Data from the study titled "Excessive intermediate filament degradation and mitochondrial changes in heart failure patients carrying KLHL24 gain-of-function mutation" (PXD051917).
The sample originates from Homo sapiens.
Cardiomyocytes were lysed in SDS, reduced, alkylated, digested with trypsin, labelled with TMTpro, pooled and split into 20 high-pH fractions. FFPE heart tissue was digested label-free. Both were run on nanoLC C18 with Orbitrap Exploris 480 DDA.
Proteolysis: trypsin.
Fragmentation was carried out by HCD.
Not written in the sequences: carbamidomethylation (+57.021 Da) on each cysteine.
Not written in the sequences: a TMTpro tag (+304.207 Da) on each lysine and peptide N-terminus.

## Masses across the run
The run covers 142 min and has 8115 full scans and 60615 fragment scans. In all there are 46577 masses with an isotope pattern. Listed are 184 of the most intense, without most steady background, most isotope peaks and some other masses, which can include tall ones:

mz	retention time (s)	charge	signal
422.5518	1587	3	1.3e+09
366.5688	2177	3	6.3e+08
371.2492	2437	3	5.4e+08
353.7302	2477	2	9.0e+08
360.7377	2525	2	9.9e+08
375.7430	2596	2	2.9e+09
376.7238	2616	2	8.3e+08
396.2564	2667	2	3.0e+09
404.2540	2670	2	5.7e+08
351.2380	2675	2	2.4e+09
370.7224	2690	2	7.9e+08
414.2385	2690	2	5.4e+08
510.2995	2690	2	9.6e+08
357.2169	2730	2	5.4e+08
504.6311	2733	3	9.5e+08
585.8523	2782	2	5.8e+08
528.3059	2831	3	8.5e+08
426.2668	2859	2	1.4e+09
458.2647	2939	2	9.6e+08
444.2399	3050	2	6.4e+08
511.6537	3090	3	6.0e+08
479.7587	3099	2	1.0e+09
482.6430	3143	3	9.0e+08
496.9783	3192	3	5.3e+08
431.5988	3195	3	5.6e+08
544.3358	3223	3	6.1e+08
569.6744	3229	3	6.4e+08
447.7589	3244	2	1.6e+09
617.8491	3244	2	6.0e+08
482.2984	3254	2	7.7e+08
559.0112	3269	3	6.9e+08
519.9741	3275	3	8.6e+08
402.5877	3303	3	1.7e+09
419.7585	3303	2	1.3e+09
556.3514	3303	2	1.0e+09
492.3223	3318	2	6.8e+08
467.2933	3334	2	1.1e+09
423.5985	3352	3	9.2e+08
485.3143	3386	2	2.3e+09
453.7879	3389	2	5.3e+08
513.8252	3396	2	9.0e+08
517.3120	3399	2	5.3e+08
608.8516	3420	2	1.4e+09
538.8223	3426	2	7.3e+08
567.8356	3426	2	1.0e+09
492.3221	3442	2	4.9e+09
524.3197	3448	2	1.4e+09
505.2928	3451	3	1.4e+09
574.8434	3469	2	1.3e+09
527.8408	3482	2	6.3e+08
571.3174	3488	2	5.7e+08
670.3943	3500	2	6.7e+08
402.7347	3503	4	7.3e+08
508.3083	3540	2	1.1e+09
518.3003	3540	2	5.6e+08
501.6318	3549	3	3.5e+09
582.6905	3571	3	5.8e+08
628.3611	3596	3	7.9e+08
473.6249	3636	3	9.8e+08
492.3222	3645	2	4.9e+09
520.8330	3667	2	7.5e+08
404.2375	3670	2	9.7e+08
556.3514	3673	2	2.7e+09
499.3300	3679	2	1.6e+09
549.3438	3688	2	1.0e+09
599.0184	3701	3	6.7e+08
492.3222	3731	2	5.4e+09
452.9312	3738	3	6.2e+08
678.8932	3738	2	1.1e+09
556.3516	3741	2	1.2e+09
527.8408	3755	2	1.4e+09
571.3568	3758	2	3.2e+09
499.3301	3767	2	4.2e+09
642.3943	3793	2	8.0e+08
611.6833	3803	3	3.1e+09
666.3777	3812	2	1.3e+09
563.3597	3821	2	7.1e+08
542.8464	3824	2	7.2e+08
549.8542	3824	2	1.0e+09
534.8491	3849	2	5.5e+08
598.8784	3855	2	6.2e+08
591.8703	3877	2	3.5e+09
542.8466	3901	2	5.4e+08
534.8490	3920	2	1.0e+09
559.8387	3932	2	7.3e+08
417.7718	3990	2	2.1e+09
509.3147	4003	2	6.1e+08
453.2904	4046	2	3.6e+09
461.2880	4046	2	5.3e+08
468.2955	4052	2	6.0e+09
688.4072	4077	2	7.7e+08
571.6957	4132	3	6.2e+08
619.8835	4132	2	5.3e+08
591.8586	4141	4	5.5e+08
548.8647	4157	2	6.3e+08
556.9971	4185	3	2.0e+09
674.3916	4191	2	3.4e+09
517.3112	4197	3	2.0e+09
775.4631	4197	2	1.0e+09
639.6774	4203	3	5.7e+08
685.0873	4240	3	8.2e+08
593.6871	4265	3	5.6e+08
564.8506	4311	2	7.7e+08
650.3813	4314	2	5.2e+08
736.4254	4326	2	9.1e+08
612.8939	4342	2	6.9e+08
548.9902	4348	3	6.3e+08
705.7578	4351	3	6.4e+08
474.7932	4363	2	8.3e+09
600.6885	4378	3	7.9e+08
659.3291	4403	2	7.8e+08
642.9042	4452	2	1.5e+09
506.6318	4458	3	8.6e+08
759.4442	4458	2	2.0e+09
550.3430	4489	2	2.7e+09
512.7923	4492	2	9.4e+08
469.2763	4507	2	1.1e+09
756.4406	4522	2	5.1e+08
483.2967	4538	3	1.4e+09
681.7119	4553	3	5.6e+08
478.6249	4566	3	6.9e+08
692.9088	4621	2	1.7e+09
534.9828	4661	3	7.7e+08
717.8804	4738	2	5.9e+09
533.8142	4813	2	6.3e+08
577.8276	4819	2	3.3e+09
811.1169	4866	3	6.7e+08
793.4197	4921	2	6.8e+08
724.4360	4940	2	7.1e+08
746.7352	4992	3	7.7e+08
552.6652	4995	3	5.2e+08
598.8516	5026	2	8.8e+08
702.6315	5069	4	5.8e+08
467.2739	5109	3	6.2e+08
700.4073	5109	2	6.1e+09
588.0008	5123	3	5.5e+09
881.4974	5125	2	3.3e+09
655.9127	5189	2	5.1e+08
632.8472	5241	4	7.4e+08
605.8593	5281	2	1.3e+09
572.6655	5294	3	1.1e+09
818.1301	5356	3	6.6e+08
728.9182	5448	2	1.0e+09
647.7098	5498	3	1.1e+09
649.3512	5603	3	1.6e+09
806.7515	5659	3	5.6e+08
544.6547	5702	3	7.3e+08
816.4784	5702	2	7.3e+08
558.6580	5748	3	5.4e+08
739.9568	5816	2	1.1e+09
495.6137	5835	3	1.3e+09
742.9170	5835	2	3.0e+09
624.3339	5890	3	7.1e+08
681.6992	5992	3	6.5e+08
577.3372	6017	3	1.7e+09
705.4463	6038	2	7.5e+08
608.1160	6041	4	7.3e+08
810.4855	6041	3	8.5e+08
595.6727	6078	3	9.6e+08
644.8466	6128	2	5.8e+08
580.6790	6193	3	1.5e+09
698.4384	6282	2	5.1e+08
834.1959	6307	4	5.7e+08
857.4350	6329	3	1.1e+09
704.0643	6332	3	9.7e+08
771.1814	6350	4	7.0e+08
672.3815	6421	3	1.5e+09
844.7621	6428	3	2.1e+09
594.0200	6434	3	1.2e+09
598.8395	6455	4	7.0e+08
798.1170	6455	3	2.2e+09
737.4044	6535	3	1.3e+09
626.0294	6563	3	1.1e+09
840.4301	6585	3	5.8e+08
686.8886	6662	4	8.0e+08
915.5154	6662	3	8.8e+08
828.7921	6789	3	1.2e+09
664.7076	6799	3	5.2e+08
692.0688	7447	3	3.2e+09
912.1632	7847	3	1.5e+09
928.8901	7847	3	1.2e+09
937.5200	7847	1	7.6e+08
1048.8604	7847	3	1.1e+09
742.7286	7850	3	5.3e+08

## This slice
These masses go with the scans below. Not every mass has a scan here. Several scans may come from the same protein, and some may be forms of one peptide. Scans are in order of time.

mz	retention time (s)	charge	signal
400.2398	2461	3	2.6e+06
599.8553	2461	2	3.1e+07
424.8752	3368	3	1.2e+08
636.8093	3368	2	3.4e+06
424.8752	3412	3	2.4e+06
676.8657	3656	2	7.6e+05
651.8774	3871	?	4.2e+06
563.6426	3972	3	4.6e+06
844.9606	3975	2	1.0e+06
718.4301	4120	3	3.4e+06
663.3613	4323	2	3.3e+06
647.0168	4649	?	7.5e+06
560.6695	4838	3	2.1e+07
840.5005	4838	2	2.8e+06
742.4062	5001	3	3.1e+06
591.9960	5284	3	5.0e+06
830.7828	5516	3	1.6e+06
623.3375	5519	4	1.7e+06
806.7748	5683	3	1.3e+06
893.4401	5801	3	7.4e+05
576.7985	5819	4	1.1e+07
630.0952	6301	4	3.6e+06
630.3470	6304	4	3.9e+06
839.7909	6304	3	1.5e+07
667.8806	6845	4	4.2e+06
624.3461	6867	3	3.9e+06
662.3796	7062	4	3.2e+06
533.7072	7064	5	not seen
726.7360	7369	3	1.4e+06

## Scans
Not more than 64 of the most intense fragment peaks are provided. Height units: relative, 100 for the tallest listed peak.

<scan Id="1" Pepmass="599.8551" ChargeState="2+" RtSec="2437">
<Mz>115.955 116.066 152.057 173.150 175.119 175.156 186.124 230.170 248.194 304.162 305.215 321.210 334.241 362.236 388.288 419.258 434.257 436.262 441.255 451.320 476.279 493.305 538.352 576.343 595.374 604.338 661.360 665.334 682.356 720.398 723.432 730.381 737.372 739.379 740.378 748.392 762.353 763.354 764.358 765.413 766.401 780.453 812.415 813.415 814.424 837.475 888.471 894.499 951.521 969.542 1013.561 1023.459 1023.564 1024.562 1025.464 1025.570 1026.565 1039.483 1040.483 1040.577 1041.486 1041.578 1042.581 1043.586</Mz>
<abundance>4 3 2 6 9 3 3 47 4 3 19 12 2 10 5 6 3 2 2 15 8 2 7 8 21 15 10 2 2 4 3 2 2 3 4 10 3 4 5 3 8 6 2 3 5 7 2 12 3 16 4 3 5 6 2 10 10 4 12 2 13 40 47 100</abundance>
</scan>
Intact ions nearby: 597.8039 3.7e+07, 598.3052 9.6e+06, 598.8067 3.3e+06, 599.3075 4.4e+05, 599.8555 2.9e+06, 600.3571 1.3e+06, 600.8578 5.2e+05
Candidate: GGGQGSK
Match probability: 0.99
Protein: 7SK snRNA methylphosphate capping enzyme (MEPCE, Q7L2J0)
Marked peaks:
| m/z | ion |
|---|---|
| 305.215 | tag ion |
| 334.241 | a1 |
| 362.236 | b1 |
| 419.258 | b2 |
| 451.320 | y1 |
| 476.279 | b3 |
| 538.352 | y2 |
| 576.343 | a4 |
| 595.374 | y3 |
| 604.338 | b4 |
| 661.360 | b5 |
| 720.398 | a6 |
| 723.432 | y4 |
| 730.381 | b6-H2O |
| 748.392 | b6 |
| 780.453 | y5 |
| 837.475 | y6 |

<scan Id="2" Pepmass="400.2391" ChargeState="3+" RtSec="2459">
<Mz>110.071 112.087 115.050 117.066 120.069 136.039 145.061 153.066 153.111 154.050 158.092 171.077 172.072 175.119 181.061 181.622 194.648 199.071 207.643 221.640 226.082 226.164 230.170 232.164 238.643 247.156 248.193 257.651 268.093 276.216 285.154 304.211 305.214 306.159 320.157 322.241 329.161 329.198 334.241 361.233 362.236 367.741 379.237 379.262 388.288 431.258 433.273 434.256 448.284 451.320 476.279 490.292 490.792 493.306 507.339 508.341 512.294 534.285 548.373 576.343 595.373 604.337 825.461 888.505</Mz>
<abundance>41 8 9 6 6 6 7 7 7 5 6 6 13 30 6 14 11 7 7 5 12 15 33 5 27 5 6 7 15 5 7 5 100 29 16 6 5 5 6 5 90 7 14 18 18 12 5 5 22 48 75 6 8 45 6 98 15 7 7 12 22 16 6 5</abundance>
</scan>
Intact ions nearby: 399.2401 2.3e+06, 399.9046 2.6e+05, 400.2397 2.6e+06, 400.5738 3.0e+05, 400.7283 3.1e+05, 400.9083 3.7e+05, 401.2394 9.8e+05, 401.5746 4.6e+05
The same neutral mass as scan 1, in a different charge state and at about the same time. Shared peaks include scan 1's b1, b3, b4, y1 and y3.
Candidate: GGGQGSK
Match probability: 0.80
Other possibilities: another sequence or form, probability 0.20
Protein: 7SK snRNA methylphosphate capping enzyme (MEPCE, Q7L2J0), if the peptide is right
Marked peaks:
| m/z | ion |
|---|---|
| 226.164 | y1^2+ |
| 305.214 | tag ion |
| 334.241 | a1 |
| 362.236 | b1 |
| 448.284 | a3 |
| 451.320 | y1 |
| 476.279 | b3 |
| 576.343 | a4 |
| 595.373 | y3 |
| 604.337 | b4 |

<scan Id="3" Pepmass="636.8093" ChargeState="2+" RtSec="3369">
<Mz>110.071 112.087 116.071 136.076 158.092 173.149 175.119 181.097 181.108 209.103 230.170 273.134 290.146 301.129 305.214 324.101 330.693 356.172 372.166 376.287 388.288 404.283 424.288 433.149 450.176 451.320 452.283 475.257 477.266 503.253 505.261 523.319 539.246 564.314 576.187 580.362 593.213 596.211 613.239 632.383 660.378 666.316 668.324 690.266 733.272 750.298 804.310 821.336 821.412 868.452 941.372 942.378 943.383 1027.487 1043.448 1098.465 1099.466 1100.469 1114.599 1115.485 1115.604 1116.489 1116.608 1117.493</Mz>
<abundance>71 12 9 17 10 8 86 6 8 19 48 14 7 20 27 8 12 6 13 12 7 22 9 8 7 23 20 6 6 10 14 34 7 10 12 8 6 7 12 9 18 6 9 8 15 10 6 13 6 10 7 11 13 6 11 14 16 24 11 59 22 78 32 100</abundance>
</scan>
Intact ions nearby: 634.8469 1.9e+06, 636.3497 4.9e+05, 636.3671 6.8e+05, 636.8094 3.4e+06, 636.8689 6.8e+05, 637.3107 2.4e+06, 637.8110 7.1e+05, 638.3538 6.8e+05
Candidate: FAHYCDR
Match probability: 0.99
Protein: Histone-lysine N-methyltransferase SMYD1 (SMYD1, Q8NB12)
Marked peaks:
| m/z | ion |
|---|---|
| 110.071 | immonium H |
| 112.087 | immonium R-NH3 |
| 136.076 | immonium Y |
| 158.092 | y1-NH3 |
| 175.119 | y1 |
| 290.146 | y2 |
| 305.214 | tag ion |
| 372.166 | int. AHY |
| 424.288 | a1 |
| 433.149 | y3-NH3 |
| 450.176 | y3 |
| 452.283 | b1 |
| 523.319 | b2 |
| 576.187 | int. HYCD |
| 596.211 | y4-NH3 |
| 613.239 | y4 |
| 632.383 | a3 |
| 660.378 | b3 |
| 733.272 | y5-NH3 |
| 750.298 | y5 |
| 804.310 | y6-NH3 |
| 821.336 | y6 |

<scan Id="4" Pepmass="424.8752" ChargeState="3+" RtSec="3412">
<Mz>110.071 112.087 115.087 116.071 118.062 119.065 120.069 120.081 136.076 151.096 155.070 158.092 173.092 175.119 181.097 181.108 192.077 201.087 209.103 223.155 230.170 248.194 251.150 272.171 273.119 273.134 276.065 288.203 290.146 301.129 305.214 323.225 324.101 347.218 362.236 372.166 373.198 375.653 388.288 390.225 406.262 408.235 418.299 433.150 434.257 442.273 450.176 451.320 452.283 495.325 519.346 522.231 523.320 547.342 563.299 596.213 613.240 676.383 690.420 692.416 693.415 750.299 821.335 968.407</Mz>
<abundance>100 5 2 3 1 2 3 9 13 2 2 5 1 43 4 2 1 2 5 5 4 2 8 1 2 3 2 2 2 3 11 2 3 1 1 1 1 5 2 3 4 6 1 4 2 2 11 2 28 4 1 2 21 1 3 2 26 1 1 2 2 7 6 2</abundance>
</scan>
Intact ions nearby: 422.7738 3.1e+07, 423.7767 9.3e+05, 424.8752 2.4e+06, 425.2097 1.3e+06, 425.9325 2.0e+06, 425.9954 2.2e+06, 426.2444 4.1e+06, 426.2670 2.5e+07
Same neutral mass as scan 3, at another charge. The peaks in common include that scan's b1, b2, y1, y2, y3, y4, y5 and y6.
Candidate: FAHYCDR
Match probability: 0.99
Protein: Histone-lysine N-methyltransferase SMYD1 (SMYD1, Q8NB12)
Marked peaks:
| m/z | ion |
|---|---|
| 110.071 | immonium H |
| 112.087 | immonium R-NH3 |
| 120.081 | immonium F |
| 136.076 | immonium Y |
| 158.092 | y1-NH3 |
| 175.119 | y1 |
| 181.108 | int. AH-CO |
| 209.103 | int. AH |
| 273.119 | y2-NH3 |
| 273.134 | int. HY-CO |
| 276.065 | int. CD |
| 290.146 | y2 |
| 301.129 | int. HY |
| 305.214 | tag ion |
| 324.101 | int. YC |
| 372.166 | int. AHY |
| 375.653 | y5^2+ |
| 433.150 | y3-NH3 |
| 450.176 | y3 |
| 452.283 | b1 |
| 495.325 | a2 |
| 523.320 | b2 |
| 596.213 | y4-NH3 |
| 613.240 | y4 |
| 750.299 | y5 |
| 821.335 | y6 |

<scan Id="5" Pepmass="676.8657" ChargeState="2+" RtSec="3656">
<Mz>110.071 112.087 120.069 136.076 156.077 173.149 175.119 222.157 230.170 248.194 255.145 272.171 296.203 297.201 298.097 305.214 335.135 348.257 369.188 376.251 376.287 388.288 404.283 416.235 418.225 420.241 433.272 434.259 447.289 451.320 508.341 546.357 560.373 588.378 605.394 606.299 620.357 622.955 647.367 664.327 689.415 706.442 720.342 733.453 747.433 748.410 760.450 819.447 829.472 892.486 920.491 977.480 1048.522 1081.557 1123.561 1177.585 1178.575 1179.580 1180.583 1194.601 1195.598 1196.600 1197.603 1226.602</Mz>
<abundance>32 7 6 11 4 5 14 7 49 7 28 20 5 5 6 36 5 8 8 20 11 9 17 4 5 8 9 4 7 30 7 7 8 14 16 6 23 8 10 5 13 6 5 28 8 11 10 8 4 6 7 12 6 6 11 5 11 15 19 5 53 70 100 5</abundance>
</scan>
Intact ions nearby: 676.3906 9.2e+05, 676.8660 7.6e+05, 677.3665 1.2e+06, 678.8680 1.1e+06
Candidate: AGLSNYGNPR
Match probability: 0.99
Protein: Glucose-6-phosphate exchanger SLC37A4 (SLC37A4, O43826)
Marked peaks:
| m/z | ion |
|---|---|
| 112.087 | immonium R-NH3 |
| 136.076 | immonium Y |
| 175.119 | y1 |
| 255.145 | y2-NH3 |
| 272.171 | y2 |
| 305.214 | tag ion |
| 348.257 | a1 |
| 369.188 | y3-NH3 |
| 376.251 | b1 |
| 433.272 | b2 |
| 546.357 | b3 |
| 606.299 | y5 |
| 720.342 | y6 |
| 747.433 | b5 |
| 892.486 | b6-H2O |
| 977.480 | y9 |
| 1081.557 | b8 |

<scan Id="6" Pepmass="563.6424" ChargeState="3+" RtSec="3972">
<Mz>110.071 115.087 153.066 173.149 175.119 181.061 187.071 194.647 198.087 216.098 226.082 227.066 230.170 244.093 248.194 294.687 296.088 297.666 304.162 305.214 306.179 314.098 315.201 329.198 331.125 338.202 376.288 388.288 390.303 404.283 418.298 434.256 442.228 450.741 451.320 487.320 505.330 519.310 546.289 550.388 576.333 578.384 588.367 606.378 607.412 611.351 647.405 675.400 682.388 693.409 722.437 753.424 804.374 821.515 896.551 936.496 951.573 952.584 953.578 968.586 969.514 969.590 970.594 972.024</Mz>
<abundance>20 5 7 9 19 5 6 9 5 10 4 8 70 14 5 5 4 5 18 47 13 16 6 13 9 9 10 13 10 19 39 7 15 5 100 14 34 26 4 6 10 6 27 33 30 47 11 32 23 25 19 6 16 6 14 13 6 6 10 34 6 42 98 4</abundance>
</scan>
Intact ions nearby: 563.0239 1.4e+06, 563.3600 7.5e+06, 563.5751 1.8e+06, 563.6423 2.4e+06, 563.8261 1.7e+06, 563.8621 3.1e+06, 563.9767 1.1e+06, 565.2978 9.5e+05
Candidate: LSTSQDAACK
Match probability: 0.99
Protein: Serine/threonine-protein phosphatase 6 regulatory subunit 3 (PPP6R3, Q5H9R7)
Marked peaks:
| m/z | ion |
|---|---|
| 297.666 | y2-NH3^2+ |
| 305.214 | tag ion |
| 306.179 | y2^2+ |
| 331.125 | int. SQD |
| 390.303 | a1 |
| 418.298 | b1 |
| 451.320 | y1 |
| 487.320 | b2-H2O |
| 505.330 | b2 |
| 578.384 | a3 |
| 588.367 | b3-H2O |
| 606.378 | b3 |
| 611.351 | y2 |
| 675.400 | b4-H2O |
| 682.388 | y3 |
| 693.409 | b4 |
| 753.424 | y4 |
| 936.496 | b6 |

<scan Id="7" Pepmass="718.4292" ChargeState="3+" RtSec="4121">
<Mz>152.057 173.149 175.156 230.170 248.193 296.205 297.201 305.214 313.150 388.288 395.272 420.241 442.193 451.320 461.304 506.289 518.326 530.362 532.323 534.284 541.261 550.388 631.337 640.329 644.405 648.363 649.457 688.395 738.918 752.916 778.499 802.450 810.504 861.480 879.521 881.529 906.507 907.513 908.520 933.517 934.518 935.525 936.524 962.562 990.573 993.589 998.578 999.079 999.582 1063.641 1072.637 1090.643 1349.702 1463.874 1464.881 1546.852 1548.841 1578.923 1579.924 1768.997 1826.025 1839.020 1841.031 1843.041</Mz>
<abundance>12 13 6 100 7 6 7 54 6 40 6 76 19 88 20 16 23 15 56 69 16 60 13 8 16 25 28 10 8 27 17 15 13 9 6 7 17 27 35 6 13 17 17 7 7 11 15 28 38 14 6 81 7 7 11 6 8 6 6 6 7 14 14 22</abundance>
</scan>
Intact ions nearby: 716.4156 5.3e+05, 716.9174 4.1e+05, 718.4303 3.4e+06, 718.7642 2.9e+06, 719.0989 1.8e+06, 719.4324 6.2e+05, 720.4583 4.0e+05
Candidate: DNPKPSQEVVK
Match probability: 0.99
Protein: Histone-lysine N-methyltransferase SMYD1 (SMYD1, Q8NB12)
Marked peaks:
| m/z | ion |
|---|---|
| 305.214 | tag ion |
| 313.150 | int. PSQ |
| 420.241 | b1 |
| 442.193 | int. PSQE |
| 451.320 | y1 |
| 506.289 | a2 |
| 530.362 | int. PK |
| 532.323 | b4^2+ |
| 534.284 | b2 |
| 541.261 | int. PSQEV |
| 550.388 | y2 |
| 631.337 | b3 |
| 640.329 | int. PSQEVV |
| 644.405 | int. NPK |
| 649.457 | y3 |
| 688.395 | b7^2+ |
| 752.916 | b8^2+ |
| 778.499 | y4 |
| 802.450 | b9^2+ |
| 810.504 | y9^2+ |
| 993.589 | y6 |
| 1063.641 | b4 |
| 1072.637 | y7-H2O |
| 1090.643 | y7 |

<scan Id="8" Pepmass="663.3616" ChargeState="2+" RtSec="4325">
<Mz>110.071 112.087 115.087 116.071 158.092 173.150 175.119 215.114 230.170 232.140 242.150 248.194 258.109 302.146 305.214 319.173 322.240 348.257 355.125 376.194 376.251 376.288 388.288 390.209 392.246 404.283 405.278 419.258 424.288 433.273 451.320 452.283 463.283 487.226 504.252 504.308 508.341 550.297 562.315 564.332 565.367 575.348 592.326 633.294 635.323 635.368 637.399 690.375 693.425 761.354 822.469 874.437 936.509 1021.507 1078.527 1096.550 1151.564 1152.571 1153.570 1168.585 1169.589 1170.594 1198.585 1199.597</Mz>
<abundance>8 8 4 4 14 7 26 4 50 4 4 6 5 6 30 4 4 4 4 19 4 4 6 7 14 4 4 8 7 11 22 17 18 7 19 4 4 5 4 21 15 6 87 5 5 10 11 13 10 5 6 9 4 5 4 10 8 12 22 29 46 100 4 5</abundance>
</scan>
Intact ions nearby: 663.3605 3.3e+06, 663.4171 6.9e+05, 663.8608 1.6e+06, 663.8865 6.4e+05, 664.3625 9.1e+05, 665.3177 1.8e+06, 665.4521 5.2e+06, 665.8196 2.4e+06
Candidate: FLQENASGR
Match probability: 0.99
Protein: E3 ubiquitin-protein ligase RNF123 (RNF123, Q5XPI4)
Marked peaks:
| m/z | ion |
|---|---|
| 112.087 | immonium R-NH3 |
| 158.092 | y1-NH3 |
| 175.119 | y1 |
| 215.114 | y2-NH3 |
| 232.140 | y2 |
| 302.146 | y3-NH3 |
| 305.214 | tag ion |
| 319.173 | y3 |
| 390.209 | y4 |
| 424.288 | a1 |
| 452.283 | b1 |
| 487.226 | y5-NH3 |
| 504.252 | y5 |
| 565.367 | b2 |
| 633.294 | y6 |
| 693.425 | b3 |
| 761.354 | y7 |
| 822.469 | b4 |
| 874.437 | y8 |
| 936.509 | b5 |

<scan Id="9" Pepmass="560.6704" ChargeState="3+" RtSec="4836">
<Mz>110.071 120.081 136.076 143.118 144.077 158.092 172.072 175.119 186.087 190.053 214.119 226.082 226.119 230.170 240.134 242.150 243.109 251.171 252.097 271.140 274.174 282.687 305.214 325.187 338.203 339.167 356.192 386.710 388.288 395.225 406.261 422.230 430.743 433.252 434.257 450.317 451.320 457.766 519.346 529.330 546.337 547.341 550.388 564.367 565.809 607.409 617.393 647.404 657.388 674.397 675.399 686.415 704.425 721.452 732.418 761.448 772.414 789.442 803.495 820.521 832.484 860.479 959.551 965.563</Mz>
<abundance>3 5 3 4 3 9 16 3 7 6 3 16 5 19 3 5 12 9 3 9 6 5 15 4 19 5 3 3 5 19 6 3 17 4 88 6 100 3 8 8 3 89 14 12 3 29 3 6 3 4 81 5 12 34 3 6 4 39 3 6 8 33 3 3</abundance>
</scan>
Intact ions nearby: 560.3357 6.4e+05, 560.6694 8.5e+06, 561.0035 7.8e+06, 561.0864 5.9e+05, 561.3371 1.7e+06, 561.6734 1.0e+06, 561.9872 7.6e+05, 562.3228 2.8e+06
Candidate: EIQNAVNGVK
Match probability: 0.99
Protein: Clusterin (CLU, P10909)
Marked peaks:
| m/z | ion |
|---|---|
| 144.077 | int. NG-CO |
| 158.092 | int. NA-CO |
| 172.072 | int. NG |
| 186.087 | int. NA |
| 214.119 | int. VN |
| 242.150 | int. IQ |
| 243.109 | int. QN |
| 271.140 | int. VNG |
| 305.214 | tag ion |
| 356.192 | int. IQN |
| 406.261 | a1 |
| 434.257 | b1 |
| 451.320 | y1 |
| 519.346 | a2 |
| 529.330 | b2-H2O |
| 547.341 | b2 |
| 550.388 | y2 |
| 607.409 | y3 |
| 647.404 | a3 |
| 657.388 | b3-H2O |
| 675.399 | b3 |
| 704.425 | y4-NH3 |
| 721.452 | y4 |
| 761.448 | a4 |
| 772.414 | b4-NH3 |
| 789.442 | b4 |
| 803.495 | y5-NH3 |
| 820.521 | y5 |
| 832.484 | a5 |
| 860.479 | b5 |
| 959.551 | b6 |

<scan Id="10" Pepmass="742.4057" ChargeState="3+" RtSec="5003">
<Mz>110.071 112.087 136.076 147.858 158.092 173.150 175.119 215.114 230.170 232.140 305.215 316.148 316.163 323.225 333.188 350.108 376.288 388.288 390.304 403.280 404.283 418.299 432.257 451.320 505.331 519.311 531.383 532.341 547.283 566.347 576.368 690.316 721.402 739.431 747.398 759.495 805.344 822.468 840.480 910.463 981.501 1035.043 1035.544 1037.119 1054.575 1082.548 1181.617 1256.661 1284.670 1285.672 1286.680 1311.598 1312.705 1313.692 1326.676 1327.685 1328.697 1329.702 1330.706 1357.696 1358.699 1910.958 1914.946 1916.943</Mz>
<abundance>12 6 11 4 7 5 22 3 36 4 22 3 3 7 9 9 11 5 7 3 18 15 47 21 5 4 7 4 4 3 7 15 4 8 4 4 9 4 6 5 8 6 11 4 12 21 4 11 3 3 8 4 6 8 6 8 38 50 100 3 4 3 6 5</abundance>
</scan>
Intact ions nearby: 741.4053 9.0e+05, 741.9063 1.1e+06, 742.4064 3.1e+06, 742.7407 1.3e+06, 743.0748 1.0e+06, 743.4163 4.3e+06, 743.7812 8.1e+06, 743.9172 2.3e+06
Candidate: LLLDNKDDNGGEASR
Match probability: 0.90
Protein: E3 ubiquitin-protein ligase RNF123 (RNF123, Q5XPI4)
Marked peaks:
| m/z | ion |
|---|---|
| 112.087 | immonium R-NH3 |
| 158.092 | y1-NH3 |
| 175.119 | y1 |
| 305.215 | tag ion |
| 316.163 | y3-NH3 |
| 333.188 | y3 |
| 390.304 | a1 |
| 418.299 | b1 |
| 531.383 | b2 |
| 690.316 | y7 |
| 759.495 | b4 |
| 805.344 | y8 |

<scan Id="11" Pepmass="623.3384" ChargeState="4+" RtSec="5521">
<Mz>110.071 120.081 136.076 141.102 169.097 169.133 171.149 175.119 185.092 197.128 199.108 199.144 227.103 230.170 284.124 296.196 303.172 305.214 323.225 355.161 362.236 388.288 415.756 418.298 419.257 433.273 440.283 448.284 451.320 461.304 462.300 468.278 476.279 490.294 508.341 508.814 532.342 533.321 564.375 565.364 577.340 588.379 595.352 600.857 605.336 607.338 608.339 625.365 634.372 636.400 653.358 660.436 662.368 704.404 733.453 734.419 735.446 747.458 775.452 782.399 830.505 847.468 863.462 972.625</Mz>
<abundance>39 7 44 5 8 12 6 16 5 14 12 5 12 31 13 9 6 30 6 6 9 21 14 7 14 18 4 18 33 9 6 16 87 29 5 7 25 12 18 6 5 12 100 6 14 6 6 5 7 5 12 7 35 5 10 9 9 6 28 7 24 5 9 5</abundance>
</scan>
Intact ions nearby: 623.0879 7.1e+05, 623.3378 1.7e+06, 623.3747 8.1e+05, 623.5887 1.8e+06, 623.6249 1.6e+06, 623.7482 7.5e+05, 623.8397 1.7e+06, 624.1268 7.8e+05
Candidate: QVMAEPSNEPSPALFHK
Match probability: 0.99
Protein: Histone-lysine N-methyltransferase SMYD1 (SMYD1, Q8NB12)
Marked peaks:
| m/z | ion |
|---|---|
| 110.071 | immonium H |
| 120.081 | immonium F |
| 305.214 | tag ion |
| 433.273 | b1 |
| 451.320 | y1 |
| 508.814 | y6^2+ |
| 532.342 | b2 |
| 588.379 | y2 |
| 600.857 | y8^2+ |
| 734.419 | b4 |
| 735.446 | y3 |
| 863.462 | b5 |

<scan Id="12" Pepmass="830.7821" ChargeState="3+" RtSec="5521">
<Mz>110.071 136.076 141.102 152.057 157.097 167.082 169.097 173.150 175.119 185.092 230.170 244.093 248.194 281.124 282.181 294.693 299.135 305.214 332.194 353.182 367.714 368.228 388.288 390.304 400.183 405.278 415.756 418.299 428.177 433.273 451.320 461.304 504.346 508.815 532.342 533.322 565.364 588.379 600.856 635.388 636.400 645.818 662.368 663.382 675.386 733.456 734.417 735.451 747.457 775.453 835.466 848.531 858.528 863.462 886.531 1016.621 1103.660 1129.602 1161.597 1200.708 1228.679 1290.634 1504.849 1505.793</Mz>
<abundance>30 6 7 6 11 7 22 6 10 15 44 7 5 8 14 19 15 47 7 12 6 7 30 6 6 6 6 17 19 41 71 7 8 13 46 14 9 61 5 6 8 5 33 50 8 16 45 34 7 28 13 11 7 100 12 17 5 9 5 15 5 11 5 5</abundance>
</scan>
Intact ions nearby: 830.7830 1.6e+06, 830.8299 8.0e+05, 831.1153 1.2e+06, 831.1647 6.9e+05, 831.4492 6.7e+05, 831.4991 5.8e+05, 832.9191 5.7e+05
Same neutral mass as scan 11, in a different charge state and at about the same time. Recurring here: scan 11's b2, b4, b5, y1, y2, y3, y6^2+ and y8^2+.
Candidate: QVMAEPSNEPSPALFHK
Match probability: 0.99
Protein: Histone-lysine N-methyltransferase SMYD1 (SMYD1, Q8NB12)
Marked peaks:
| m/z | ion |
|---|---|
| 110.071 | immonium H |
| 141.102 | int. PA-CO |
| 157.097 | int. PS-CO |
| 167.082 | int. PS-H2O |
| 169.097 | int. PA |
| 185.092 | int. PS |
| 244.093 | int. NE |
| 281.124 | int. PSN-H2O |
| 282.181 | int. PAL |
| 294.693 | y2^2+ |
| 299.135 | int. PSN |
| 305.214 | tag ion |
| 332.194 | int. ALF |
| 353.182 | int. PSPA |
| 368.228 | y3^2+ |
| 405.278 | a1 |
| 428.177 | int. EPSN |
| 433.273 | b1 |
| 451.320 | y1 |
| 504.346 | a2 |
| 508.815 | y6^2+ |
| 532.342 | b2 |
| 588.379 | y2 |
| 600.856 | y8^2+ |
| 635.388 | a3 |
| 663.382 | b3 |
| 734.417 | b4 |
| 735.451 | y3 |
| 835.466 | a5 |
| 848.531 | y4 |
| 863.462 | b5 |
| 1016.621 | y6 |
| 1103.660 | y7 |
| 1161.597 | b8 |
| 1200.708 | y8 |
| 1290.634 | b9 |

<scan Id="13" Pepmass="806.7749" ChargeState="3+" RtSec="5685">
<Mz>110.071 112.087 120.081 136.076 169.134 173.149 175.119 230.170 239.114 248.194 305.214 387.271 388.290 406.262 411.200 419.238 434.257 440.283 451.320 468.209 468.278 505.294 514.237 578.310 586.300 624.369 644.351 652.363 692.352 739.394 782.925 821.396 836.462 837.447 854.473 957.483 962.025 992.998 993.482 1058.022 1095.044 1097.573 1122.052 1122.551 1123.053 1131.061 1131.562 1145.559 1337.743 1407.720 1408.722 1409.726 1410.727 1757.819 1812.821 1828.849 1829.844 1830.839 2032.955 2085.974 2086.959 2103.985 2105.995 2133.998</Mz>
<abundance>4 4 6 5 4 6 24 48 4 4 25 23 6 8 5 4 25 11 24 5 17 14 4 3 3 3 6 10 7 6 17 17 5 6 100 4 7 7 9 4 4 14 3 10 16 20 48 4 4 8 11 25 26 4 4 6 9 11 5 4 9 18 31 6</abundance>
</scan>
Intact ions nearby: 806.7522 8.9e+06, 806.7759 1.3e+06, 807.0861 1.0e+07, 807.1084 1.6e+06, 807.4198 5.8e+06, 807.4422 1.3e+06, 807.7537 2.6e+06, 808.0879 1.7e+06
Candidate: YPVAGYRPLQDPPSADLVR
Match probability: 0.90
Protein: E3 ubiquitin-protein ligase RNF123 (RNF123, Q5XPI4)
Marked peaks:
| m/z | ion |
|---|---|
| 112.087 | immonium R-NH3 |
| 136.076 | immonium Y |
| 175.119 | y1 |
| 305.214 | tag ion |
| 387.271 | y3 |
| 440.283 | a1 |
| 468.209 | int. PPSAD |
| 468.278 | b1 |
| 644.351 | int. PVAGYR |
| 782.925 | b11^2+ |
| 836.462 | y8-H2O |
| 837.447 | y8-NH3 |
| 854.473 | y8 |

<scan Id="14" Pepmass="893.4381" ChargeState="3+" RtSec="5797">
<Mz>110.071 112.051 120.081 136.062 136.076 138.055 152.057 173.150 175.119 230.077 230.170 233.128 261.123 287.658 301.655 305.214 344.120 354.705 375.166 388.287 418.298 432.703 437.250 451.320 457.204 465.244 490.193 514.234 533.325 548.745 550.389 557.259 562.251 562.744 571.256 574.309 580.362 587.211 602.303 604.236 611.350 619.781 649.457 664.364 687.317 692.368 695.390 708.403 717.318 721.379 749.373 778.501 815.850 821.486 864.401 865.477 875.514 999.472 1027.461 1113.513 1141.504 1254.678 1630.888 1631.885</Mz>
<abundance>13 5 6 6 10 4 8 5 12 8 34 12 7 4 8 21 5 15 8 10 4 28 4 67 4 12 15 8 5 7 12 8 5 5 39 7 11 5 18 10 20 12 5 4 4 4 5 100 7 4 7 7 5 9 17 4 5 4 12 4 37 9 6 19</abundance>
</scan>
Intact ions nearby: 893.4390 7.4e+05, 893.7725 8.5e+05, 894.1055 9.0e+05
Candidate: CHFDYNPYNDNLIPCK
Match probability: 0.99
Protein: Protein PALS2 (PALS2, Q9NZW5)
Marked peaks:
| m/z | ion |
|---|---|
| 110.071 | immonium H |
| 120.081 | immonium F |
| 136.076 | immonium Y |
| 230.077 | int. ND |
| 233.128 | int. PY-CO |
| 261.123 | int. PY |
| 301.655 | b2^2+ |
| 305.214 | tag ion |
| 344.120 | int. NDN |
| 354.705 | y3^2+ |
| 375.166 | int. YNP |
| 432.703 | b4^2+ |
| 437.250 | a1 |
| 451.320 | y1 |
| 457.204 | int. NDNL |
| 465.244 | b1 |
| 490.193 | int. DYNP |
| 514.234 | b5^2+ |
| 562.251 | b6-H2O^2+ |
| 562.744 | b6-NH3^2+ |
| 571.256 | b6^2+ |
| 574.309 | a2 |
| 602.303 | b2 |
| 604.236 | int. PYNDN |
| 611.350 | y2 |
| 619.781 | b7^2+ |
| 708.403 | y3 |
| 717.318 | int. PYNDNL |
| 721.379 | a3 |
| 749.373 | b3 |
| 815.850 | b10^2+ |
| 821.486 | y4 |
| 864.401 | b4 |
| 999.472 | a5 |
| 1027.461 | b5 |
| 1113.513 | a6 |
| 1141.504 | b6 |

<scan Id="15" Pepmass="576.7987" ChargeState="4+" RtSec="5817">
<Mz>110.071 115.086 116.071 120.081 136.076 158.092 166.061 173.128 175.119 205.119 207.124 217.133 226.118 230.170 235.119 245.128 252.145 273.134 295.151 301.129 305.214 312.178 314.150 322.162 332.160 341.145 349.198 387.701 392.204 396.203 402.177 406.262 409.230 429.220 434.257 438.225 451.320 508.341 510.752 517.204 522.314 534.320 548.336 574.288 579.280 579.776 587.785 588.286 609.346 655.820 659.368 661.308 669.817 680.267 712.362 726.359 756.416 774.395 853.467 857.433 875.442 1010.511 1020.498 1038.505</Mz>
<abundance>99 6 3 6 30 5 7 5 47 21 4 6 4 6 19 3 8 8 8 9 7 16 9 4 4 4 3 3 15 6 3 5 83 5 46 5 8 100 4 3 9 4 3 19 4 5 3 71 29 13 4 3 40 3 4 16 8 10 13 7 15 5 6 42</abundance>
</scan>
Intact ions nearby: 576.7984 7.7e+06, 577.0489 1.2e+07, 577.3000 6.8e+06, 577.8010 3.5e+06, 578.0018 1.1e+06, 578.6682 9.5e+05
Candidate: EPQDTYHYLPFSLPHR
Match probability: 0.99
Protein: Clusterin (CLU, P10909)
Marked peaks:
| m/z | ion |
|---|---|
| 110.071 | immonium H |
| 120.081 | immonium F |
| 136.076 | immonium Y |
| 158.092 | y1-NH3 |
| 175.119 | y1 |
| 205.119 | y3^2+ |
| 207.124 | int. PH-CO |
| 217.133 | int. PF-CO |
| 226.118 | int. PQ |
| 235.119 | int. PH |
| 245.128 | int. PF |
| 273.134 | int. YH-CO |
| 295.151 | y2-NH3 |
| 301.129 | int. YH |
| 305.214 | tag ion |
| 312.178 | y2 |
| 314.150 | int. PFS-H2O |
| 332.160 | int. PFS |
| 341.145 | int. PQD |
| 392.204 | y3-NH3 |
| 402.177 | int. TYH |
| 406.262 | a1 |
| 409.230 | y3 |
| 434.257 | b1 |
| 517.204 | int. DTYH |
| 522.314 | y4 |
| 579.280 | b7-H2O^2+ |
| 579.776 | b7-NH3^2+ |
| 588.286 | b7^2+ |
| 609.346 | y5 |
| 659.368 | b3 |
| 661.308 | b8-NH3^2+ |
| 669.817 | b8^2+ |
| 726.359 | b9^2+ |
| 756.416 | y6 |
| 774.395 | b4 |
| 853.467 | y7 |
| 857.433 | b5-H2O |
| 875.442 | b5 |
| 1010.511 | a6 |
| 1020.498 | b6-H2O |
| 1038.505 | b6 |

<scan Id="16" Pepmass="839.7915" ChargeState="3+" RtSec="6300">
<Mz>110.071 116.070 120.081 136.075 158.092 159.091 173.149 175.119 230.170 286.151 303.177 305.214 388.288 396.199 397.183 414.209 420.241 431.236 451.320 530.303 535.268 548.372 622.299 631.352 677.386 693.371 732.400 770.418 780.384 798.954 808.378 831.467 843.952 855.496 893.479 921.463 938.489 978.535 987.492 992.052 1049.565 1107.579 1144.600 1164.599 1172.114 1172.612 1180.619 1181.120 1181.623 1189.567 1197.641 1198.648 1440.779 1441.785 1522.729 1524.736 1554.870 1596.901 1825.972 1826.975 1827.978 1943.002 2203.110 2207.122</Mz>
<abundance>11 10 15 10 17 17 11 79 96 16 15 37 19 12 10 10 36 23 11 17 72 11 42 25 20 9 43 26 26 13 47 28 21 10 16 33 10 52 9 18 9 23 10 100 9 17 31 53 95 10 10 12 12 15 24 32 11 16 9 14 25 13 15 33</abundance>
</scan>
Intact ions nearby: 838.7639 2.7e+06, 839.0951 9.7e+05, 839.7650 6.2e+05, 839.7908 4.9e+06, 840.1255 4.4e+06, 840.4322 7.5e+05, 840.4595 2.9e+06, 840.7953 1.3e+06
Candidate: DDSWLKGEFVTTVQQR
Match probability: 0.99
Protein: Malate dehydrogenase, cytoplasmic (MDH1, P40925)
Marked peaks:
| m/z | ion |
|---|---|
| 120.081 | immonium F |
| 158.092 | y1-NH3 |
| 159.091 | immonium W |
| 175.119 | y1 |
| 286.151 | y2-NH3 |
| 303.177 | y2 |
| 305.214 | tag ion |
| 414.209 | y3-NH3 |
| 420.241 | b1 |
| 431.236 | y3 |
| 530.303 | y4 |
| 535.268 | b2 |
| 622.299 | b3 |
| 631.352 | y5 |
| 677.386 | b6^2+ |
| 732.400 | y6 |
| 770.418 | b8^2+ |
| 780.384 | a4 |
| 798.954 | y11^2+ |
| 808.378 | b4 |
| 831.467 | y7 |
| 843.952 | b9^2+ |
| 855.496 | y12^2+ |
| 893.479 | b10^2+ |
| 921.463 | b5 |
| 978.535 | y8 |
| 992.052 | y14^2+ |
| 1049.565 | y15^2+ |
| 1107.579 | y9 |
| 1164.599 | y10 |
| 1596.901 | y11 |

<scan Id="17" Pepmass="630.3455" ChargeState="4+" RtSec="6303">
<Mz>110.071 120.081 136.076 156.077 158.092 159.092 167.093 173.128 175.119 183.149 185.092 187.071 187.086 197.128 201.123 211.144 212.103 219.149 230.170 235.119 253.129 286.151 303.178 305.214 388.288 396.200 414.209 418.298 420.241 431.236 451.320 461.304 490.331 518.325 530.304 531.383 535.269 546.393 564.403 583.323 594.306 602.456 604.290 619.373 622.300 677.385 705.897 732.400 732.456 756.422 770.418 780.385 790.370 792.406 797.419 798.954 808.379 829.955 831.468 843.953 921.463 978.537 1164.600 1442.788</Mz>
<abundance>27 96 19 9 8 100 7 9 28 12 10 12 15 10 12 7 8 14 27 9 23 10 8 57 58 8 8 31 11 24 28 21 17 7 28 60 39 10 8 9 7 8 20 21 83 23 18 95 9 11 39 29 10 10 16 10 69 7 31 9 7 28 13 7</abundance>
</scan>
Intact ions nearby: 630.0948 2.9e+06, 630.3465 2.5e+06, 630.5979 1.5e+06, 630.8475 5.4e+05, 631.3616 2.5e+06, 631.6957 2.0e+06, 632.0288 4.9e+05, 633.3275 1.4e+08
Candidate: DDSWLKGEFVTTVQQR selected as M+1
Match probability: 0.99
Protein: Malate dehydrogenase, cytoplasmic (MDH1, P40925)
Marked peaks:
| m/z | ion |
|---|---|
| 120.081 | immonium F |
| 158.092 | y1-NH3 |
| 159.092 | immonium W |
| 173.128 | int. VT-CO |
| 175.119 | y1 |
| 187.071 | int. GE |
| 201.123 | int. VT |
| 286.151 | y2-NH3 |
| 303.178 | y2 |
| 305.214 | tag ion |
| 414.209 | y3-NH3 |
| 420.241 | b1 |
| 431.236 | y3 |
| 490.331 | int. KG |
| 530.304 | y4 |
| 535.269 | b2 |
| 546.393 | int. LK |
| 594.306 | a3 |
| 604.290 | b3-H2O |
| 619.373 | int. KGE |
| 622.300 | b3 |
| 677.385 | b6^2+ |
| 705.897 | b7^2+ |
| 732.400 | y6 |
| 732.456 | int. LKGE |
| 770.418 | b8^2+ |
| 780.385 | a4 |
| 790.370 | b4-H2O |
| 798.954 | y11^2+ |
| 808.379 | b4 |
| 831.468 | y7 |
| 843.953 | b9^2+ |
| 921.463 | b5 |
| 978.537 | y8 |
| 1164.600 | y10 |

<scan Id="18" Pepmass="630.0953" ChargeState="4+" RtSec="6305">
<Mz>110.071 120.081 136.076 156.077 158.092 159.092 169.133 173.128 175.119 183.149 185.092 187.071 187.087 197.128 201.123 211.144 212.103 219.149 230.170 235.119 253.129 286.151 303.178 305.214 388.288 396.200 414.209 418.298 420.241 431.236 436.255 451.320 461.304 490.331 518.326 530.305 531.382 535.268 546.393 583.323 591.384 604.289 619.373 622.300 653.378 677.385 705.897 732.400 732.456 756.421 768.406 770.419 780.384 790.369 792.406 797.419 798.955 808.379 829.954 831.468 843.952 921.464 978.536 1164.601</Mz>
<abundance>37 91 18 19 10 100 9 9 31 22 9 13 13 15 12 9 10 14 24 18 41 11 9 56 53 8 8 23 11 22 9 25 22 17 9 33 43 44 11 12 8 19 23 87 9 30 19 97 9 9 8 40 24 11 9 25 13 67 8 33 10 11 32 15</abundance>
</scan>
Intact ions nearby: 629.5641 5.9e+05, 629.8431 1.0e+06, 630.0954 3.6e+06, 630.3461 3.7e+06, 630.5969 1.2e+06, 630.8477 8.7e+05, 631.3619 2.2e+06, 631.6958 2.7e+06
Same neutral mass as scan 16, at another charge and at about the same time. The peaks in common include scan 16's y2, y3, y4, y6, y7, y8, y10 and y11^2+.
Candidate: DDSWLKGEFVTTVQQR
Match probability: 0.99
Protein: Malate dehydrogenase, cytoplasmic (MDH1, P40925)
Marked peaks:
| m/z | ion |
|---|---|
| 120.081 | immonium F |
| 158.092 | y1-NH3 |
| 159.092 | immonium W |
| 173.128 | int. VT-CO |
| 175.119 | y1 |
| 187.071 | int. GE |
| 201.123 | int. VT |
| 286.151 | y2-NH3 |
| 303.178 | y2 |
| 305.214 | tag ion |
| 414.209 | y3-NH3 |
| 420.241 | b1 |
| 431.236 | y3 |
| 490.331 | int. KG |
| 530.305 | y4 |
| 535.268 | b2 |
| 546.393 | int. LK |
| 604.289 | b3-H2O |
| 619.373 | int. KGE |
| 622.300 | b3 |
| 677.385 | b6^2+ |
| 705.897 | b7^2+ |
| 732.400 | y6 |
| 732.456 | int. LKGE |
| 770.419 | b8^2+ |
| 780.384 | a4 |
| 790.369 | b4-H2O |
| 798.955 | y11^2+ |
| 808.379 | b4 |
| 831.468 | y7 |
| 843.952 | b9^2+ |
| 921.464 | b5 |
| 978.536 | y8 |
| 1164.601 | y10 |

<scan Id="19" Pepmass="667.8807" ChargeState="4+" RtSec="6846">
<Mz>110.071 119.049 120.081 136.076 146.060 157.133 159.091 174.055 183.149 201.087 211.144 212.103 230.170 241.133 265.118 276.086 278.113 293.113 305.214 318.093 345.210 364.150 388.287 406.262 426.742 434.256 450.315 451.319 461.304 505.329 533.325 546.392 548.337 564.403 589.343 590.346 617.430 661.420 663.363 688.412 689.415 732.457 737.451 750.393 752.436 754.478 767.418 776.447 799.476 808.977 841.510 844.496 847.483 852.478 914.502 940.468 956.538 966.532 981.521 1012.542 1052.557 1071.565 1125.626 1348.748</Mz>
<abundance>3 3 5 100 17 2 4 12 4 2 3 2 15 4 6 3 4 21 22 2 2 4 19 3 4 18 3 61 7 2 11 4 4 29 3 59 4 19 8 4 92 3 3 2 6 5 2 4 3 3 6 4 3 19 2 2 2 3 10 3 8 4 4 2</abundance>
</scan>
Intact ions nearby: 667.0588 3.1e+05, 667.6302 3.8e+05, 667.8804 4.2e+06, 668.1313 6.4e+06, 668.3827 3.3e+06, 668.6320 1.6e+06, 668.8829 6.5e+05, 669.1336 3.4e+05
Candidate: EVGVYEALKDDSW(+3.99)LK
Match probability: 0.90
Protein: Malate dehydrogenase, cytoplasmic (MDH1, P40925)
Marked peaks:
| m/z | ion |
|---|---|
| 136.076 | immonium Y |
| 159.091 | immonium W |
| 201.087 | int. EA |
| 265.118 | int. YE-CO |
| 278.113 | int. SW(+3.99) |
| 293.113 | int. YE |
| 305.214 | tag ion |
| 318.093 | int. DDS |
| 364.150 | int. YEA |
| 406.262 | a1 |
| 434.256 | b1 |
| 451.319 | y1 |
| 505.329 | a2 |
| 533.325 | b2 |
| 546.392 | y2-H2O |
| 548.337 | int. KD |
| 564.403 | y2 |
| 590.346 | b3 |
| 617.430 | int. ALK |
| 661.420 | a4 |
| 663.363 | int. KDD |
| 689.415 | b4 |
| 732.457 | int. ALKD |
| 737.451 | y3-NH3 |
| 750.393 | int. KDDS |
| 752.436 | y7^2+ |
| 754.478 | y3 |
| 776.447 | int. LKDD |
| 799.476 | b9^2+ |
| 808.977 | y8^2+ |
| 841.510 | y4 |
| 844.496 | y9^2+ |
| 852.478 | b5 |
| 914.502 | b11^2+ |
| 956.538 | y5 |
| 981.521 | b6 |
| 1052.557 | b7 |
| 1071.565 | y6 |

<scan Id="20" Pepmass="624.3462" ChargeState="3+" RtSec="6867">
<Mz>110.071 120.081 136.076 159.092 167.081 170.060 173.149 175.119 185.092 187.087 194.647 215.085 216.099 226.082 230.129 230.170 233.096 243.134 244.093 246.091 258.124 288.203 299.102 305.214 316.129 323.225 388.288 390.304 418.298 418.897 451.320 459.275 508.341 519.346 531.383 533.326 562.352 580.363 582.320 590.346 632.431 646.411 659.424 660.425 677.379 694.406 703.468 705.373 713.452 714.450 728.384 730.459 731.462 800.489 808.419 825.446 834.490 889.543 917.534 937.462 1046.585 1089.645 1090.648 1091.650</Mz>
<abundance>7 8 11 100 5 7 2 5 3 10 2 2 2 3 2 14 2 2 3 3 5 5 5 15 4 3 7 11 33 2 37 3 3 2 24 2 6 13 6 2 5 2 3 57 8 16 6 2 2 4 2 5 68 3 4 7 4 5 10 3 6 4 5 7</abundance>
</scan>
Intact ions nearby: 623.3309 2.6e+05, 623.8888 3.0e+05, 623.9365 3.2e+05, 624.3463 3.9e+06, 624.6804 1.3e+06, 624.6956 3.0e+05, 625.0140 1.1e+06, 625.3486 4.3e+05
Candidate: ILEAWEMNEK
Match probability: 0.99
Protein: Serine/threonine-protein phosphatase 6 regulatory subunit 3 (PPP6R3, Q5H9R7)
Marked peaks:
| m/z | ion |
|---|---|
| 159.092 | immonium W |
| 216.099 | int. NE-CO |
| 226.082 | int. NE-H2O |
| 230.129 | int. AW-CO |
| 243.134 | int. LE |
| 244.093 | int. NE |
| 246.091 | int. MN |
| 258.124 | int. AW |
| 305.214 | tag ion |
| 316.129 | int. WE |
| 390.304 | a1 |
| 418.298 | b1 |
| 451.320 | y1 |
| 531.383 | b2 |
| 562.352 | y2-H2O |
| 580.363 | y2 |
| 632.431 | a3 |
| 660.425 | b3 |
| 677.379 | y3-NH3 |
| 694.406 | y3 |
| 703.468 | a4 |
| 713.452 | b4-H2O |
| 731.462 | b4 |
| 808.419 | y4-NH3 |
| 825.446 | y4 |
| 889.543 | a5 |
| 917.534 | b5 |
| 937.462 | y5-NH3 |
| 1046.585 | b6 |

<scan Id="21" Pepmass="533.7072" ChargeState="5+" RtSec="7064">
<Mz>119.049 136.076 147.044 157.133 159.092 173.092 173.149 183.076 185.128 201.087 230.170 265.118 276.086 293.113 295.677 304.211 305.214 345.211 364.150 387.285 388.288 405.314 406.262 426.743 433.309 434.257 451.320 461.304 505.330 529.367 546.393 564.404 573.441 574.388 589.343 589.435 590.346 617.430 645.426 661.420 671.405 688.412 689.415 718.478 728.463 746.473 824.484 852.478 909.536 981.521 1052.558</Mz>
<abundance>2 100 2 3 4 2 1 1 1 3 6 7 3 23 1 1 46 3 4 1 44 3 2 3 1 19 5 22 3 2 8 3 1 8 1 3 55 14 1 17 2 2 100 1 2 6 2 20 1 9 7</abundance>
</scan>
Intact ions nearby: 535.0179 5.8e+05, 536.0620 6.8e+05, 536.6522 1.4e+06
Relative to scan 19, the neutral mass is about 3.99 Da lighter. Recurring here: scan 19's b1, b3, b4, b5, b6, b7, y1 and y2.
Candidate: EVGVYEALKDDSWLK
Match probability: 0.99
Protein: Malate dehydrogenase, cytoplasmic (MDH1, P40925)
Marked peaks:
| m/z | ion |
|---|---|
| 136.076 | immonium Y |
| 157.133 | int. AL-CO |
| 159.092 | immonium W |
| 173.092 | int. EA-CO |
| 183.076 | int. EA-H2O |
| 185.128 | int. AL |
| 201.087 | int. EA |
| 265.118 | int. YE-CO |
| 293.113 | int. YE |
| 305.214 | tag ion |
| 364.150 | int. YEA |
| 406.262 | a1 |
| 433.309 | y1-H2O |
| 434.257 | b1 |
| 451.320 | y1 |
| 505.330 | a2 |
| 546.393 | y2-H2O |
| 564.404 | y2 |
| 590.346 | b3 |
| 617.430 | int. ALK |
| 661.420 | a4 |
| 671.405 | b4-H2O |
| 689.415 | b4 |
| 746.473 | int. EALK |
| 824.484 | a5 |
| 852.478 | b5 |
| 981.521 | b6 |
| 1052.558 | b7 |

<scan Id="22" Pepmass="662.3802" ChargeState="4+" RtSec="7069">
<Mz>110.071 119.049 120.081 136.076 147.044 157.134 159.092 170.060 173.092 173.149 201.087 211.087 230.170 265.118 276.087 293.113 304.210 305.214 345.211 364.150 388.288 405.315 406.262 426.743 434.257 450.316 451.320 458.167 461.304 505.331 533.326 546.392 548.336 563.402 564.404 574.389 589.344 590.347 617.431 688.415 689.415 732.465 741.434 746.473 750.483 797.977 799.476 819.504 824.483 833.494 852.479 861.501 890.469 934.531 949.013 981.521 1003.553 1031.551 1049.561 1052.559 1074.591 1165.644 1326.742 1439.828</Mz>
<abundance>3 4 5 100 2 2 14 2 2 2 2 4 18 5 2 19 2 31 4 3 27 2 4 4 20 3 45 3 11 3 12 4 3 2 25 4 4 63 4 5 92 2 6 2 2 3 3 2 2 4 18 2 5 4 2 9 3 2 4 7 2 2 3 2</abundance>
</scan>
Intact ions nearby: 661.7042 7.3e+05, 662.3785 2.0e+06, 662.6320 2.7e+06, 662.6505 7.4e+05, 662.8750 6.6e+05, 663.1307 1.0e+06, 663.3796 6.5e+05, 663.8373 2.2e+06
Against scan 21, the neutral mass is about 18.01 Da lighter. Shared peaks include that scan's b1, b3, b4, b5, b6, b7, y1 and y2.
Candidate: EVGVYEALKDDS(-18.01)WLK
Match probability: 0.80
Other possibilities: EVGVYEALKDD(-18.01)SWLK, probability 0.10; another sequence or form, probability 0.10
Positional isomers that this scan does not fully resolve.
Protein: Malate dehydrogenase, cytoplasmic (MDH1, P40925)
Marked peaks (top candidate):
| m/z | ion |
|---|---|
| 136.076 | immonium Y |
| 159.092 | immonium W |
| 173.092 | int. EA-CO |
| 201.087 | int. EA |
| 265.118 | int. YE-CO |
| 293.113 | int. YE |
| 305.214 | tag ion |
| 364.150 | int. YEA |
| 406.262 | a1 |
| 434.257 | b1 |
| 451.320 | y1 |
| 505.331 | a2 |
| 533.326 | b2 |
| 546.392 | y2-H2O |
| 548.336 | int. KD |
| 564.404 | y2 |
| 590.347 | b3 |
| 617.431 | int. ALK |
| 689.415 | b4 |
| 741.434 | y7^2+ |
| 746.473 | int. EALK |
| 750.483 | y3 |
| 797.977 | y8^2+ |
| 799.476 | b9^2+ |
| 819.504 | y4 |
| 824.483 | y9-H2O^2+ |
| 833.494 | y9^2+ |
| 852.479 | b5 |
| 934.531 | y5 |
| 949.013 | b12^2+ |
| 981.521 | b6 |
| 1031.551 | y6-H2O |
| 1049.561 | y6 |
| 1052.559 | b7 |
| 1165.644 | b8 |

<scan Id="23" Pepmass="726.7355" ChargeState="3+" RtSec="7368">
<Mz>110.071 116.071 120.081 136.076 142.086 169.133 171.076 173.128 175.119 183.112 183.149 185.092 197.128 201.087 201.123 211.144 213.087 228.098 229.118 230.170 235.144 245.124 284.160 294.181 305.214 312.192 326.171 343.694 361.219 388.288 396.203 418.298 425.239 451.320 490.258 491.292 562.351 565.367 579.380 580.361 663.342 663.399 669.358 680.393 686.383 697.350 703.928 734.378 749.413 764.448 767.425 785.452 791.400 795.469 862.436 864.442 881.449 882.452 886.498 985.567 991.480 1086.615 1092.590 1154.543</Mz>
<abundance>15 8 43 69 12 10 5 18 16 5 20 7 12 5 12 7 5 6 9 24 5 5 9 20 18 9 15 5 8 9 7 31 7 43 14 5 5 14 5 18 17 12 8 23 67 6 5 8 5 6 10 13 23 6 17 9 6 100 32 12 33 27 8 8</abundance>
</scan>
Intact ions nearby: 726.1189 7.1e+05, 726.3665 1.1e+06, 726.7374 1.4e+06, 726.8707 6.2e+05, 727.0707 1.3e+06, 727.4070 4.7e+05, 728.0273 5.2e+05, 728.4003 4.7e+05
Candidate: LFDSDPITVTVPVEVSR
Match probability: 0.99
Protein: Clusterin (CLU, P10909)
Marked peaks:
| m/z | ion |
|---|---|
| 120.081 | immonium F |
| 169.133 | int. VP-CO |
| 173.128 | int. TV-CO |
| 175.119 | y1 |
| 183.112 | int. TV-H2O |
| 183.149 | int. PI-CO |
| 185.092 | int. DP-CO |
| 197.128 | int. VP |
| 201.123 | int. TV |
| 211.144 | int. PI |
| 213.087 | int. DP |
| 229.118 | int. VE |
| 245.124 | y2-NH3 |
| 294.181 | int. PIT-H2O |
| 305.214 | tag ion |
| 312.192 | int. PIT |
| 326.171 | int. DPI |
| 343.694 | y6^2+ |
| 361.219 | y3 |
| 418.298 | b1 |
| 425.239 | int. VPVE |
| 490.258 | y4 |
| 565.367 | b2 |
| 669.358 | y6-NH3 |
| 680.393 | b3 |
| 686.383 | y6 |
| 749.413 | b4-H2O |
| 767.425 | b4 |
| 785.452 | y7 |
| 864.442 | b5-H2O |
| 882.452 | b5 |
| 886.498 | y8 |
| 985.567 | y9 |
| 1086.615 | y10 |
| 1092.590 | b7 |

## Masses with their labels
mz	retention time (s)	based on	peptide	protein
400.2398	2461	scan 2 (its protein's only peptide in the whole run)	GGGQGSK (uncertain)	MEPCE, if the peptide is right (rests on one peptide)
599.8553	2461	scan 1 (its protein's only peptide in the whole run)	GGGQGSK	MEPCE (rests on one peptide)
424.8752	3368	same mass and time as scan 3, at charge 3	FAHYCDR	SMYD1
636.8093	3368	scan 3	FAHYCDR	SMYD1
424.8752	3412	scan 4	FAHYCDR	SMYD1
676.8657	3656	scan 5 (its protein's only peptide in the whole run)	AGLSNYGNPR	SLC37A4 (rests on one peptide)
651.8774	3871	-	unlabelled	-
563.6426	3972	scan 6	LSTSQDAACK	PPP6R3
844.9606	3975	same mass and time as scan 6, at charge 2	LSTSQDAACK	PPP6R3
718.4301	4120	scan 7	DNPKPSQEVVK	SMYD1
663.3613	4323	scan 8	FLQENASGR	RNF123
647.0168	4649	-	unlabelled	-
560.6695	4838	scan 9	EIQNAVNGVK	CLU
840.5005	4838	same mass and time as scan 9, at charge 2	EIQNAVNGVK	CLU
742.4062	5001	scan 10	LLLDNKDDNGGEASR	RNF123
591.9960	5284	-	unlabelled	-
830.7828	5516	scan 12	QVMAEPSNEPSPALFHK	SMYD1
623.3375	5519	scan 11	QVMAEPSNEPSPALFHK	SMYD1
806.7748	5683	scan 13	YPVAGYRPLQDPPSADLVR	RNF123
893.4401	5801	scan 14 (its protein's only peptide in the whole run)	CHFDYNPYNDNLIPCK	PALS2 (rests on one peptide)
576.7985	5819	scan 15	EPQDTYHYLPFSLPHR	CLU
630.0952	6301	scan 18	DDSWLKGEFVTTVQQR	MDH1
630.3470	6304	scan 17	DDSWLKGEFVTTVQQR selected as M+1	MDH1
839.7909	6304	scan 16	DDSWLKGEFVTTVQQR	MDH1
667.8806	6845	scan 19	EVGVYEALKDDSW(+3.99)LK	MDH1
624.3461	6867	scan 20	ILEAWEMNEK	PPP6R3
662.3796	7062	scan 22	EVGVYEALKDDS(-18.01)WLK (site uncertain)	MDH1
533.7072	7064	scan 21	EVGVYEALKDDSWLK	MDH1
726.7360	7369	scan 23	LFDSDPITVTVPVEVSR	CLU

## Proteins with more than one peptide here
- Scans 3, 4, 7, 11 and 12: 3 peptides of Histone-lysine N-methyltransferase SMYD1 (SMYD1, Q8NB12). These scans cover residues 70-76, 293-303 and 472-488 of its 490 residues.
- Scans 6 and 20: 2 peptides of Serine/threonine-protein phosphatase 6 regulatory subunit 3 (PPP6R3, Q5H9R7). These scans cover residues 437-446 and 822-831 of its 873 residues.
- Scans 8, 10 and 13: 3 peptides of E3 ubiquitin-protein ligase RNF123 (RNF123, Q5XPI4). These scans cover residues 256-274, 510-524 and 534-542 of its 1314 residues.
- Scans 9, 15 and 23: 3 peptides of Clusterin (CLU, P10909). These scans cover residues 45-54, 199-214 and 409-425 of its 449 residues.
- Scans 16, 17, 18, 19, 21 and 22: 2 peptides of Malate dehydrogenase, cytoplasmic (MDH1, P40925). These scans cover residues 206-230 of its 334 residues.